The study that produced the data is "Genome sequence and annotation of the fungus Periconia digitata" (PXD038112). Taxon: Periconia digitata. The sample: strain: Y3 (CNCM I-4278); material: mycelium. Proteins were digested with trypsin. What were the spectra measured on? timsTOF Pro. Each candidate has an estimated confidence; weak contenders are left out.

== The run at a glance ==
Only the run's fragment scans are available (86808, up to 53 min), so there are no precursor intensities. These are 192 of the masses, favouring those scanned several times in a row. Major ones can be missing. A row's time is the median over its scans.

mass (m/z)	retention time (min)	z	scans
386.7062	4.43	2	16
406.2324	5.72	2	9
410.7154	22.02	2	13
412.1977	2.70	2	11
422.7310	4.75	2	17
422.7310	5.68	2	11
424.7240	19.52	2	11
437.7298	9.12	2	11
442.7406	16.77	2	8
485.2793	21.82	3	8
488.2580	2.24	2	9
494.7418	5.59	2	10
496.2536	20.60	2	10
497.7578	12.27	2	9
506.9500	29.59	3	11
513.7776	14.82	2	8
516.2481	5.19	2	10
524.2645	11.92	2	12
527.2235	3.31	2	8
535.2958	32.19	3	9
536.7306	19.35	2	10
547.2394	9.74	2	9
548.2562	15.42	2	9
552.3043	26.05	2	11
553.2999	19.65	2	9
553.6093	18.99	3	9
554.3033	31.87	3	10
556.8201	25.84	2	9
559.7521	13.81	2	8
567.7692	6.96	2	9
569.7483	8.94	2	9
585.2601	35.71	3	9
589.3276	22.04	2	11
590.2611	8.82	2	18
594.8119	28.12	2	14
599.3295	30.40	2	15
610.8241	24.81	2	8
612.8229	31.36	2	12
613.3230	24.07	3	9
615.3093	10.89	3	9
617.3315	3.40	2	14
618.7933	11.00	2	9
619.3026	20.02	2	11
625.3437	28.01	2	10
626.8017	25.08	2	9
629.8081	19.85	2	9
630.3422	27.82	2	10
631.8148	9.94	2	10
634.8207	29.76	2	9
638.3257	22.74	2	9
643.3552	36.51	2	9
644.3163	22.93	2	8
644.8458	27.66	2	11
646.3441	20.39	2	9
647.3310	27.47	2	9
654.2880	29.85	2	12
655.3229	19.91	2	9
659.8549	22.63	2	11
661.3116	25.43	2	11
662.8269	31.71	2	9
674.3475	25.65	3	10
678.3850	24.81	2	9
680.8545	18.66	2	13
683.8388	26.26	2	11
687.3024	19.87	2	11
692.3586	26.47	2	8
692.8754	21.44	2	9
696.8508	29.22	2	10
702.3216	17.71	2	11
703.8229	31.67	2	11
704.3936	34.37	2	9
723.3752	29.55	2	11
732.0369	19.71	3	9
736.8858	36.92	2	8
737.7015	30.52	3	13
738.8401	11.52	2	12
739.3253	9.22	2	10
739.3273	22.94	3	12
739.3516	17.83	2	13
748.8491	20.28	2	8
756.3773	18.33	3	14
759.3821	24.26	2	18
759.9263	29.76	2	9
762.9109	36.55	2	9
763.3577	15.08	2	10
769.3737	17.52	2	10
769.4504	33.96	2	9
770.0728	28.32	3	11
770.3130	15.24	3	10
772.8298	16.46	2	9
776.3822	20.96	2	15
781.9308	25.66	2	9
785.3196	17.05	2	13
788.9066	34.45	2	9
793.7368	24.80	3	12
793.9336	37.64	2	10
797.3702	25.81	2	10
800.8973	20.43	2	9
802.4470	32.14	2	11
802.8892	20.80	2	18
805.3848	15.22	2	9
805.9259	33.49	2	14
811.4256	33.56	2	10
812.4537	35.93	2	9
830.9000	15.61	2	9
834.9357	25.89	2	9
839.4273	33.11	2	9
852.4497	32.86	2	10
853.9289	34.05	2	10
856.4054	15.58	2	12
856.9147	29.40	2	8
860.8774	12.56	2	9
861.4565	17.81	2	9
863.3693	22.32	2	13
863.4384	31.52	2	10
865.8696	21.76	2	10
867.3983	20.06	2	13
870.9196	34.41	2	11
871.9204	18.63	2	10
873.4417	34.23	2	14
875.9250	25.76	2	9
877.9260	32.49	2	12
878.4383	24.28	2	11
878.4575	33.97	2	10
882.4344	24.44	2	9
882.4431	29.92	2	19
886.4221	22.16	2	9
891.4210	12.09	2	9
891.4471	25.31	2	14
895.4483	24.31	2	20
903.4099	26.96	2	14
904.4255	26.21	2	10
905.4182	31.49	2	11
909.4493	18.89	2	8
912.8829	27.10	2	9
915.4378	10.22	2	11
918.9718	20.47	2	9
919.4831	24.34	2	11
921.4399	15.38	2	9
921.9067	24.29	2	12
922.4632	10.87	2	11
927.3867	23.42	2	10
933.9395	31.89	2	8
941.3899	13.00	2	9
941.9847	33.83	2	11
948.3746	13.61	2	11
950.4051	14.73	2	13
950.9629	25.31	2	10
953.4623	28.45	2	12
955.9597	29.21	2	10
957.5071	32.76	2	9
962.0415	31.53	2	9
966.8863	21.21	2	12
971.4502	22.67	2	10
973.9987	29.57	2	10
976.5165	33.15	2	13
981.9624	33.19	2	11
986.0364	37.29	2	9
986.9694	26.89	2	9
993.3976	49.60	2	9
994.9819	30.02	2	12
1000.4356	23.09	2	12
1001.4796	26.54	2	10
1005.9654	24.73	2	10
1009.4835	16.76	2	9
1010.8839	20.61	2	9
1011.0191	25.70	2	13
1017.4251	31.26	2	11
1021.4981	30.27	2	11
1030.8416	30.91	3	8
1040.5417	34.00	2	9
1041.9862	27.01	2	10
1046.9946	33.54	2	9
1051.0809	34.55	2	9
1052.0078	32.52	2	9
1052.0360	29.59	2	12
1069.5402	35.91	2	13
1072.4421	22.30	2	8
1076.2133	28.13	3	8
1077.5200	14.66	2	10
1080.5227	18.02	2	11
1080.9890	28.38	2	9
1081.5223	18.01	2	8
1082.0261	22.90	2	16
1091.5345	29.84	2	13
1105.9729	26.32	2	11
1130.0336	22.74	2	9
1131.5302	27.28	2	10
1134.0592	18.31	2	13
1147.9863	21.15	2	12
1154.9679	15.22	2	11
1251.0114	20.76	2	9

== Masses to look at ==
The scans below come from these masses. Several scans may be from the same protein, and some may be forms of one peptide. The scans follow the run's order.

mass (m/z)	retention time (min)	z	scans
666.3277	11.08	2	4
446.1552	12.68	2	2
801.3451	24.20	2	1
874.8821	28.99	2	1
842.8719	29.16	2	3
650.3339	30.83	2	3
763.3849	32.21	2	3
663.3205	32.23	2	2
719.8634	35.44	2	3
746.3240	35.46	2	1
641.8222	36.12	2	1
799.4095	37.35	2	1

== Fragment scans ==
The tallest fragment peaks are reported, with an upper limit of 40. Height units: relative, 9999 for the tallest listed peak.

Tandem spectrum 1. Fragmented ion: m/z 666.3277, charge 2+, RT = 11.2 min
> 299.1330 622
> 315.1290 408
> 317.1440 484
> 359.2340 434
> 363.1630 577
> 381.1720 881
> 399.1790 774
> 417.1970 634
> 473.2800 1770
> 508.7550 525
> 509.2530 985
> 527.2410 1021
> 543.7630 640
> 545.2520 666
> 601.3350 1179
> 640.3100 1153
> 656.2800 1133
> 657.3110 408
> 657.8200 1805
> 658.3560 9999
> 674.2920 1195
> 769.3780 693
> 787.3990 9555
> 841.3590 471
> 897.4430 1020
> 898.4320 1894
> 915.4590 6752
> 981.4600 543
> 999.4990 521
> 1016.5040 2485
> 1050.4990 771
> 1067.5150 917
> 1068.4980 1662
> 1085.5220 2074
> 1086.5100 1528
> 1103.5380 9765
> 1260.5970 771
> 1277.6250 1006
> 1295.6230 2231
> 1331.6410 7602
Proposed sequence: EVSTQEGQNLAR
Posterior probability: 99%
From: Ras-domain-containing protein (PDIGIT_LOCUS15299, A0A9W4XX78)
Fragment ions:
mz,ion
299.1330,internal-STQ-H2O
315.1290,internal-QEG
317.1440,internal-STQ
359.2340,y3
399.1790,b4-H2O
417.1970,b4
473.2800,y4
508.7550,y9²⁺
527.2410,b5-H2O
543.7630,y10-NH3²⁺
545.2520,b5
601.3350,y5
656.2800,b6-H2O
657.3110,p-H2O²⁺
657.8200,p-NH3²⁺
658.3560,y6
674.2920,b6
769.3780,y7-H2O
787.3990,y7
841.3590,b8-H2O
897.4430,y8-H2O
898.4320,y8-NH3
915.4590,y8
1016.5040,y9
1068.4980,b10-H2O
1085.5220,y10-H2O
1086.5100,b10
1103.5380,y10
1331.6410,p

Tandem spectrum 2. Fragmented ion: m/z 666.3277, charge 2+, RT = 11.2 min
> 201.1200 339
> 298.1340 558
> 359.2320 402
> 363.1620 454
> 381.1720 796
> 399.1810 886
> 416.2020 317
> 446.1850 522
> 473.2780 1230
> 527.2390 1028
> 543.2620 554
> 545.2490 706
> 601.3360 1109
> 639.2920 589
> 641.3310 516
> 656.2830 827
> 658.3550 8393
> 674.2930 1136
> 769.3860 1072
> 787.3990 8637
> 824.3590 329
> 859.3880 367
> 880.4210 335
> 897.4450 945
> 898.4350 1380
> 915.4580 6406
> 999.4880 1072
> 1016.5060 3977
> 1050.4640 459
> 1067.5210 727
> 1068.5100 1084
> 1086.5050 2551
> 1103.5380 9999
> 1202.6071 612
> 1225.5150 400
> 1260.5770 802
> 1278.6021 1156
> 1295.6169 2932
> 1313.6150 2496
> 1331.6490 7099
The same precursor as scan 1 and at about the same time. Recurring here: that scan's y3, y4, y5, y6, y7, y8, y9 and y10.
Proposed sequence: EVSTQEGQNLAR
Posterior probability: 99%
From: Ras-domain-containing protein (PDIGIT_LOCUS15299, A0A9W4XX78)
Fragment ions:
mz,ion
201.1200,a2
298.1340,b3-H2O
359.2320,y3
399.1810,b4-H2O
446.1850,internal-STQE
473.2780,y4
527.2390,b5-H2O
543.2620,y10-H2O²⁺
545.2490,b5
601.3360,y5
641.3310,y6-NH3
656.2830,b6-H2O
658.3550,y6
674.2930,b6
769.3860,y7-H2O
787.3990,y7
897.4450,y8-H2O
898.4350,y8-NH3
915.4580,y8
999.4880,y9-NH3
1016.5060,y9
1086.5050,b10
1103.5380,y10
1202.6071,y11
1331.6490,p

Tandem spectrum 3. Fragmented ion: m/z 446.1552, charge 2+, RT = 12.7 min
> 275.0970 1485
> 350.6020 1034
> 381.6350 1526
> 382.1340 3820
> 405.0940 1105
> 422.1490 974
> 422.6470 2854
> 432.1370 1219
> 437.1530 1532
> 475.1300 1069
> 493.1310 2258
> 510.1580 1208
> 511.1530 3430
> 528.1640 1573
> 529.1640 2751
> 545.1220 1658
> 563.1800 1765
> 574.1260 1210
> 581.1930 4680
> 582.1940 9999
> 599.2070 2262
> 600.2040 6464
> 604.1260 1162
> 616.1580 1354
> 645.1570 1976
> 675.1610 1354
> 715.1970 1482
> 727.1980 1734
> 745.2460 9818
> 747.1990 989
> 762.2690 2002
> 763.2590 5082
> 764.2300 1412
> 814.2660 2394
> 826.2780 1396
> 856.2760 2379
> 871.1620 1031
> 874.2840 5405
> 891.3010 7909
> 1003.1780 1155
Proposed sequence: unassigned

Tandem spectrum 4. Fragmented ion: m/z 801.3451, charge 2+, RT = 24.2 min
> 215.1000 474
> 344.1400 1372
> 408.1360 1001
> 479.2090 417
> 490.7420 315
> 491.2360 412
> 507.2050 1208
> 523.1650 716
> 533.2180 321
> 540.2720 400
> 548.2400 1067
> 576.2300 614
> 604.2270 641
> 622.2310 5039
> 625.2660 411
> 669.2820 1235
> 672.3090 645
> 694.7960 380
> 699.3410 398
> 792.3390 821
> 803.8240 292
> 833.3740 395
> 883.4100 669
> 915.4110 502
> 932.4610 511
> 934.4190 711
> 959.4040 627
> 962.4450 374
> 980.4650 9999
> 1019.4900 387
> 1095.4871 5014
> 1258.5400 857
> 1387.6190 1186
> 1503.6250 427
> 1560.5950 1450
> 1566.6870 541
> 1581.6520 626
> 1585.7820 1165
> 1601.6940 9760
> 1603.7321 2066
Proposed sequence: VDEYDPTIEDSYR
Posterior probability: 99%
From: Ras-domain-containing protein (PDIGIT_LOCUS15299, A0A9W4XX78)
Fragment ions:
mz,ion
215.1000,b2
344.1400,b3
408.1360,internal-DEY
479.2090,a4
490.7420,y8²⁺
507.2050,b4
523.1650,internal-DEYD
548.2400,y9²⁺
604.2270,b5-H2O
622.2310,b5
669.2820,y5
792.3390,p-H2O²⁺
883.4100,y7
915.4110,b8-H2O
962.4450,y8-H2O
980.4650,y8
1095.4871,y9
1258.5400,y10
1387.6190,y11
1601.6940,p

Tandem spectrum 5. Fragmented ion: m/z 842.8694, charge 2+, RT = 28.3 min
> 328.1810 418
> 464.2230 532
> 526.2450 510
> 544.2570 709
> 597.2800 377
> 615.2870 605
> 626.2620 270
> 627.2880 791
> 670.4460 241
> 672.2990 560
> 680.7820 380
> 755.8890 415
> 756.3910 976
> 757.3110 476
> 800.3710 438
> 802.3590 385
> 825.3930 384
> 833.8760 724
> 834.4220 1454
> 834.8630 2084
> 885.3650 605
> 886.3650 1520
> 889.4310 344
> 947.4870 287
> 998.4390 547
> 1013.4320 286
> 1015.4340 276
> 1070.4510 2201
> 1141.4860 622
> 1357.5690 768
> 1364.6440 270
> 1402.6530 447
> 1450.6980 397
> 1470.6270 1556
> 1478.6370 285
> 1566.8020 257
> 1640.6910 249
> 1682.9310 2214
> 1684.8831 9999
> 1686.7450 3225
Proposed sequence: DVLDTAGQEEYSAMR
Posterior probability: 99%
From: Ras-domain-containing protein (PDIGIT_LOCUS15299, A0A9W4XX78)
Fragment ions:
mz,ion
328.1810,b3
464.2230,y4
526.2450,b5-H2O
544.2570,b5
597.2800,b6-H2O
615.2870,b6
627.2880,y5
800.3710,b8
833.8760,p-H2O²⁺
885.3650,y7
1013.4320,y8
1070.4510,y9
1141.4860,y10
1357.5690,y12
1470.6270,y13

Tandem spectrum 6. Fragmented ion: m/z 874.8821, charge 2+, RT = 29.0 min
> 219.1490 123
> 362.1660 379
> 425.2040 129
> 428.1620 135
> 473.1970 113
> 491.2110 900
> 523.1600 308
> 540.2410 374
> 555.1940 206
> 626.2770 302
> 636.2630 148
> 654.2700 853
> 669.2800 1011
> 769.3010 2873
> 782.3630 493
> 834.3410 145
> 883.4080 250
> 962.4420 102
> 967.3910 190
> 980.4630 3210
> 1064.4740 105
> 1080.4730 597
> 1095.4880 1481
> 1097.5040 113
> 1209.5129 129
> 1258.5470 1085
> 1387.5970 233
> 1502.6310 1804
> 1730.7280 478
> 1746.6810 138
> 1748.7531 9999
Compared with scan 4, this peptide measures about 147.07 Da heavier. The peaks in common include scan 4's y5, y7, y8, y9, y10 and y11. Moved by the same mass: scan 4's b2 to 362.1660 (b3 here), b3 to 491.2110 (b4 here), b4 to 654.2700 (b5 here), b5 to 769.3010 (b6 here).
Proposed sequence: FVDEYDPTIEDSYR
Posterior probability: 99%
From: Ras-domain-containing protein (PDIGIT_LOCUS15299, A0A9W4XX78)
Fragment ions:
mz,ion
219.1490,a2
362.1660,b3
425.2040,y3
473.1970,b4-H2O
491.2110,b4
523.1600,internal-DEYD
540.2410,y4
626.2770,a5
636.2630,b5-H2O
654.2700,b5
669.2800,y5
769.3010,b6
782.3630,y6
883.4080,y7
962.4420,y8-H2O
967.3910,b8
980.4630,y8
1080.4730,b9
1095.4880,y9
1209.5129,b10
1258.5470,y10
1387.5970,y11
1502.6310,y12
1748.7531,p

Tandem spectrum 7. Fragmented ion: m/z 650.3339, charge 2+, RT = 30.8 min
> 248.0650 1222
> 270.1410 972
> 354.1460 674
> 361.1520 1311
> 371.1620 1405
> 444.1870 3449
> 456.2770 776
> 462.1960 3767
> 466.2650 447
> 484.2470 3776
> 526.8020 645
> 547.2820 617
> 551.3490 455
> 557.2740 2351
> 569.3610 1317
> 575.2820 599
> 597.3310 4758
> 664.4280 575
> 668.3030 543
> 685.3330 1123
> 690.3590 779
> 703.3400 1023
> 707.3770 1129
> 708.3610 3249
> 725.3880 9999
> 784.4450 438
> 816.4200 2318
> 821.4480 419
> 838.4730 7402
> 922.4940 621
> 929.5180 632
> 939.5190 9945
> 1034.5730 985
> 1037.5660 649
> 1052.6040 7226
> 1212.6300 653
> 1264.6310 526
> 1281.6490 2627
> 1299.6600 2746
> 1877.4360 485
Proposed sequence: SC(cam)LTIQLIQSH
Posterior probability: 99%
From: Ras-domain-containing protein (PDIGIT_LOCUS15299, A0A9W4XX78)
Fragment ions:
mz,ion
248.0650,b2
361.1520,b3
371.1620,y3
444.1870,b4-H2O
456.2770,internal-LTIQ
462.1960,b4
484.2470,y4
526.8020,y9²⁺
557.2740,b5-H2O
575.2820,b5
597.3310,y5
685.3330,b6-H2O
703.3400,b6
707.3770,y6-H2O
708.3610,y6-NH3
725.3880,y6
816.4200,b7
821.4480,y7-NH3
838.4730,y7
922.4940,y8-NH3
929.5180,b8
939.5190,y8
1052.6040,y9
1212.6300,y10
1299.6600,p

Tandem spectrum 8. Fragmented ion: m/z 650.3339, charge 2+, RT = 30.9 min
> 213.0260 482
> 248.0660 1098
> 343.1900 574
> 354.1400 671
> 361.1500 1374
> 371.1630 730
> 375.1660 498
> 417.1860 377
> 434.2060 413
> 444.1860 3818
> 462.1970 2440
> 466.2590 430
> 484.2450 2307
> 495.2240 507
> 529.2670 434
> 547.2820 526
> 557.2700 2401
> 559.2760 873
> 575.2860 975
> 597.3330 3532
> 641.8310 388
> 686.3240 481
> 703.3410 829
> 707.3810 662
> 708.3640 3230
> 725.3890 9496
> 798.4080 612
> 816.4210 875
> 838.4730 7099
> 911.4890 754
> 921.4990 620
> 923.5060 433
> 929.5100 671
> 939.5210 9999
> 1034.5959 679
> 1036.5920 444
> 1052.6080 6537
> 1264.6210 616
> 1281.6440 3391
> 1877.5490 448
The same precursor as scan 7 and at about the same time. Recurring here: scan 7's b8, y3, y4, y5, y6, y7, y8 and y9.
Proposed sequence: SC(cam)LTIQLIQSH
Posterior probability: 99%
From: Ras-domain-containing protein (PDIGIT_LOCUS15299, A0A9W4XX78)
Fragment ions:
mz,ion
248.0660,b2
354.1400,y3-NH3
361.1500,b3
371.1630,y3
375.1660,internal-C(cam)LT
434.2060,a4
444.1860,b4-H2O
462.1970,b4
484.2450,y4
557.2700,b5-H2O
575.2860,b5
597.3330,y5
641.8310,p-NH3²⁺
686.3240,b6-NH3
703.3410,b6
707.3810,y6-H2O
708.3640,y6-NH3
725.3890,y6
798.4080,b7-H2O
816.4210,b7
838.4730,y7
911.4890,b8-H2O
921.4990,y8-H2O
929.5100,b8
939.5210,y8
1034.5959,y9-H2O
1052.6080,y9

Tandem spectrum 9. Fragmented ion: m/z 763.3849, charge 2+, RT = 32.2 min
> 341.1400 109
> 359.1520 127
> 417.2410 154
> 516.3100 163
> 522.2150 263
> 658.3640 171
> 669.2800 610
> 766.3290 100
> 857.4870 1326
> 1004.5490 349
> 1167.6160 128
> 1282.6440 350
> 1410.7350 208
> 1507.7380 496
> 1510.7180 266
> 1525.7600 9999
Proposed sequence: DKDYFPMIVVGNK
Posterior probability: 99%
From: Ras-domain-containing protein (PDIGIT_LOCUS15299, A0A9W4XX78)
Fragment ions:
mz,ion
341.1400,b3-H2O
359.1520,b3
417.2410,y4
516.3100,y5
522.2150,b4
669.2800,b5
766.3290,b6
857.4870,y8
1004.5490,y9
1167.6160,y10
1282.6440,y11
1410.7350,y12
1525.7600,p

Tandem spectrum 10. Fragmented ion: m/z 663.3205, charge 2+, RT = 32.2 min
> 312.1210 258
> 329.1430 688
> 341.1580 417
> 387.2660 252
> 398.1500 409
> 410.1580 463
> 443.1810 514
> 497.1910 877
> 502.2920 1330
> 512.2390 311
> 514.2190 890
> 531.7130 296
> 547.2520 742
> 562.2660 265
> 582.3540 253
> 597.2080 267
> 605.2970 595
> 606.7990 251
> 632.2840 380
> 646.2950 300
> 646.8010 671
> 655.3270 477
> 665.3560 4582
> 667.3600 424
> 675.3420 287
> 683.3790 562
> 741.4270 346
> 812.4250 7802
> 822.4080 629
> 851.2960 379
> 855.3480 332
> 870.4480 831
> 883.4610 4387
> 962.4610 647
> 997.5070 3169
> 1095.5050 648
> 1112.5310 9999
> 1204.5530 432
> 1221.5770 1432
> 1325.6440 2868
Proposed sequence: NVDNAFYDIVR
Posterior probability: 99%
From: Ras-domain-containing protein (PDIGIT_LOCUS15299, A0A9W4XX78)
Fragment ions:
mz,ion
312.1210,b3-NH3
329.1430,b3
387.2660,y3
443.1810,b4
497.1910,b5-NH3
502.2920,y4
514.2190,b5
665.3560,y5
812.4250,y6
883.4610,y7
997.5070,y8
1095.5050,y9-NH3
1112.5310,y9
1325.6440,p

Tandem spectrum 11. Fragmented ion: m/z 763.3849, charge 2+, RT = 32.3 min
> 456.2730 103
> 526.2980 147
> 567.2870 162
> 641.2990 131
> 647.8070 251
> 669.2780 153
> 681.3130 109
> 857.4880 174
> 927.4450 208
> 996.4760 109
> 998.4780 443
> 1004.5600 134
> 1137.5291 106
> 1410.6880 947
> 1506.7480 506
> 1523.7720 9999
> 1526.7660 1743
The same precursor as scan 9 and at about the same time. The peaks in common include scan 9's b5, y8 and y9.
Proposed sequence: DKDYFPMIVVGNK
Posterior probability: 60%
Competing matches: other, 40%
From: Ras-domain-containing protein (PDIGIT_LOCUS15299, A0A9W4XX78), if the peptide is right
Fragment ions:
mz,ion
669.2780,b5
857.4880,y8
1004.5600,y9

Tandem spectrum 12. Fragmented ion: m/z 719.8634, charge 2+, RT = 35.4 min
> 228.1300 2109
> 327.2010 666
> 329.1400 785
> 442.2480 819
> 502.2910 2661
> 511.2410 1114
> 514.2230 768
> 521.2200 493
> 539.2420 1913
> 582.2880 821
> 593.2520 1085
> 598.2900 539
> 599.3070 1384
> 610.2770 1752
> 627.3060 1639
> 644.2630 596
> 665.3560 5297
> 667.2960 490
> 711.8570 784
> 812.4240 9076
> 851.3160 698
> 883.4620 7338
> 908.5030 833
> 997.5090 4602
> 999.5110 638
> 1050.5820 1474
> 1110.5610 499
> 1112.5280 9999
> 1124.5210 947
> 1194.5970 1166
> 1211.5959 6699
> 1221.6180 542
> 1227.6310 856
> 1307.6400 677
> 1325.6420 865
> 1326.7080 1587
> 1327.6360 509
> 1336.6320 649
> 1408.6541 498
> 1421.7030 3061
Against scan 10, this peptide measures about 113.09 Da heavier. The peaks in common include scan 10's y4, y5, y6, y7, y8 and y9. Moved by the same mass: that scan's b5 to 627.3060 (b6 here).
Proposed sequence: INVDNAFYDIVR
Posterior probability: 99%
From: Ras-domain-containing protein (PDIGIT_LOCUS15299, A0A9W4XX78)
Fragment ions:
mz,ion
228.1300,b2
327.2010,b3
502.2910,y4
539.2420,b5-NH3
599.3070,a6
610.2770,b6-NH3
627.3060,b6
665.3560,y5
812.4240,y6
883.4620,y7
997.5090,y8
1112.5280,y9
1211.5959,y10
1307.6400,y11-H2O
1325.6420,y11

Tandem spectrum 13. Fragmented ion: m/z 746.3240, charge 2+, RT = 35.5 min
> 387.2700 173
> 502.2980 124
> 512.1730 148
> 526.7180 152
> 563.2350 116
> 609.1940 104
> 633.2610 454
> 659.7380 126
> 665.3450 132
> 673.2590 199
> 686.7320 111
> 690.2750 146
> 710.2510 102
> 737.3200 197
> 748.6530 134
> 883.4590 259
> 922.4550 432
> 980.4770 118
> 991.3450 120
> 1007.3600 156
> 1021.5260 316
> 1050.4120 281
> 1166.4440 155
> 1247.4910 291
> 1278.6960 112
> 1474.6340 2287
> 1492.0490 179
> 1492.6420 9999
Proposed sequence: INVDNAFYDIVR, carrying an iron(III) ion in place of three protons (+52.911 Da) at an undetermined site
Posterior probability: 40%
Competing matches: other, 60%
From: Ras-domain-containing protein (PDIGIT_LOCUS15299, A0A9W4XX78), if the peptide is right
Fragment ions:
mz,ion
387.2700,y3
502.2980,y4
609.1940,b5
737.3200,p-H2O²⁺
883.4590,y7
980.4770,y8-NH3
1247.4910,y10-NH3

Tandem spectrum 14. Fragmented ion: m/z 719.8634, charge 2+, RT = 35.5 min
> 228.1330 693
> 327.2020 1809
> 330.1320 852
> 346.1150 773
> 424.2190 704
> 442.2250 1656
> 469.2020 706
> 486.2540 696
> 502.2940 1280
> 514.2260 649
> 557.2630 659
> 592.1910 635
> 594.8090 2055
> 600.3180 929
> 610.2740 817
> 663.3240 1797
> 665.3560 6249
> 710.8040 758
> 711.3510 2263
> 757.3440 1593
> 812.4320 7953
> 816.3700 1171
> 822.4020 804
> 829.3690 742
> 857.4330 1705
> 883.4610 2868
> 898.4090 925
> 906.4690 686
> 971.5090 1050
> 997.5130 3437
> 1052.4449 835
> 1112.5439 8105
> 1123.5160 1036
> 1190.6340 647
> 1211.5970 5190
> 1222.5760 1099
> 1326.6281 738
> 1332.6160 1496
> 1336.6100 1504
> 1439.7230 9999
Same precursor as scan 12 and at about the same time. Shared peaks include that scan's b3, y4, y5, y6, y7, y8, y9 and y10.
Proposed sequence: INVDNAFYDIVR
Posterior probability: 99%
From: Ras-domain-containing protein (PDIGIT_LOCUS15299, A0A9W4XX78)
Fragment ions:
mz,ion
228.1330,b2
327.2020,b3
424.2190,b4-H2O
442.2250,b4
502.2940,y4
610.2740,b6-NH3
663.3240,y11²⁺
665.3560,y5
711.3510,p-NH3²⁺
757.3440,b7-NH3
812.4320,y6
883.4610,y7
997.5130,y8
1052.4449,b9
1112.5439,y9
1211.5970,y10

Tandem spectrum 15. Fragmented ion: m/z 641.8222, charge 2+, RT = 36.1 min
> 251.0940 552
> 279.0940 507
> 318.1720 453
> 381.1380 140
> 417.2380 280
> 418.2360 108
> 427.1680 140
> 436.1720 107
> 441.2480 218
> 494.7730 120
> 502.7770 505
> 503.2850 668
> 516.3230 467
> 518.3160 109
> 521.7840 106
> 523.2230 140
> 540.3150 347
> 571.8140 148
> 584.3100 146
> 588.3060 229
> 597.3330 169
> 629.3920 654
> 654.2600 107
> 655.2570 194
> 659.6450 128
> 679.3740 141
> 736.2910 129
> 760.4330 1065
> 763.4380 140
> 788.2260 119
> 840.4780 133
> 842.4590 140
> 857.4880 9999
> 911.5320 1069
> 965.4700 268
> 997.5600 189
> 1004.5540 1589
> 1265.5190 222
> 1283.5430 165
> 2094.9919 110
Compared with scan 9, the neutral mass is about 243.13 Da lighter. The peaks in common include that scan's y4, y5, y8 and y9. Shifted by that mass: that scan's b4 to 279.0940 (b2 here).
Proposed sequence: DYFPMIVVGNK
Posterior probability: 99%
From: Ras-domain-containing protein (PDIGIT_LOCUS15299, A0A9W4XX78)
Fragment ions:
mz,ion
279.0940,b2
318.1720,y3
417.2380,y4
441.2480,internal-PMIV
502.7770,y9²⁺
516.3230,y5
523.2230,b4
540.3150,internal-PMIVV
584.3100,y10²⁺
597.3330,internal-PMIVVG
629.3920,y6
654.2600,b5
760.4330,y7
840.4780,y8-NH3
857.4880,y8
965.4700,b8
1004.5540,y9

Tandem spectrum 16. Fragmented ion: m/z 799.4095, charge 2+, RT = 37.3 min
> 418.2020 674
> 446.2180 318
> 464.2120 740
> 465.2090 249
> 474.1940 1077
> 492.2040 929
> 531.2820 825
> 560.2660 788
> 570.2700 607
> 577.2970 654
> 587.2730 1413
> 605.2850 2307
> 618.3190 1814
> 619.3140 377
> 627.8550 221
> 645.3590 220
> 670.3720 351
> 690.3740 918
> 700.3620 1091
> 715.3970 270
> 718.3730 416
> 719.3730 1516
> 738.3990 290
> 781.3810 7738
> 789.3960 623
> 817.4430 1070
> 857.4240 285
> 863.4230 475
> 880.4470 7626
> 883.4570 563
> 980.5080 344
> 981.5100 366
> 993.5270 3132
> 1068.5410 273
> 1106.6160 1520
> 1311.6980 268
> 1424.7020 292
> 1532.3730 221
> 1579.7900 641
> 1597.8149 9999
Proposed sequence: TGEGFLLVYSIENR
Posterior probability: 99%
From: Ras-domain-containing protein (PDIGIT_LOCUS15299, A0A9W4XX78)
Fragment ions:
mz,ion
418.2020,y3
464.2120,a5
474.1940,b5-H2O
492.2040,b5
531.2820,y4
577.2970,a6
587.2730,b6-H2O
605.2850,b6
618.3190,y5
690.3740,a7
700.3620,b7-H2O
718.3730,b7
781.3810,y6
817.4430,b8
863.4230,y7-NH3
880.4470,y7
980.5080,b9
981.5100,b9 iso1
993.5270,y8
1106.6160,y9
1597.8149,p

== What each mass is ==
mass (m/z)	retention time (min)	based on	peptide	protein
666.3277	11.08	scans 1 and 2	EVSTQEGQNLAR	Ras-domain-containing protein (A0A9W4XX78)
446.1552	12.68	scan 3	not assigned	-
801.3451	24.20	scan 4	VDEYDPTIEDSYR	Ras-domain-containing protein (A0A9W4XX78)
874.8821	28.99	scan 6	FVDEYDPTIEDSYR	Ras-domain-containing protein (A0A9W4XX78)
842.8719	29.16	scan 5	DVLDTAGQEEYSAMR	Ras-domain-containing protein (A0A9W4XX78)
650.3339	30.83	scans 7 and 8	SC(cam)LTIQLIQSH	Ras-domain-containing protein (A0A9W4XX78)
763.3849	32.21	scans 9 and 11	DKDYFPMIVVGNK	Ras-domain-containing protein (A0A9W4XX78)
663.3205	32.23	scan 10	NVDNAFYDIVR	Ras-domain-containing protein (A0A9W4XX78)
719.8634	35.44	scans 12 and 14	INVDNAFYDIVR	Ras-domain-containing protein (A0A9W4XX78)
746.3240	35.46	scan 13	INVDNAFYDIVR plus an iron(III) ion in place of three protons (+52.911 Da), site not determined (only a guess)	Ras-domain-containing protein (A0A9W4XX78), if the peptide is right
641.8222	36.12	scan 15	DYFPMIVVGNK	Ras-domain-containing protein (A0A9W4XX78)
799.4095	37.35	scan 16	TGEGFLLVYSIENR	Ras-domain-containing protein (A0A9W4XX78)

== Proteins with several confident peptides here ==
- Scans 1, 2, 4, 5, 6, 7, 8, 9, 10, 12, 14, 15 and 16: 10 peptides of Ras-domain-containing protein (PDIGIT_LOCUS15299, A0A9W4XX78). These scans cover residues 22-46, 59-73, 79-92, 110-122, 130-141 and 156-167 of its 213 residues. Scans 11 and 13 may belong here too.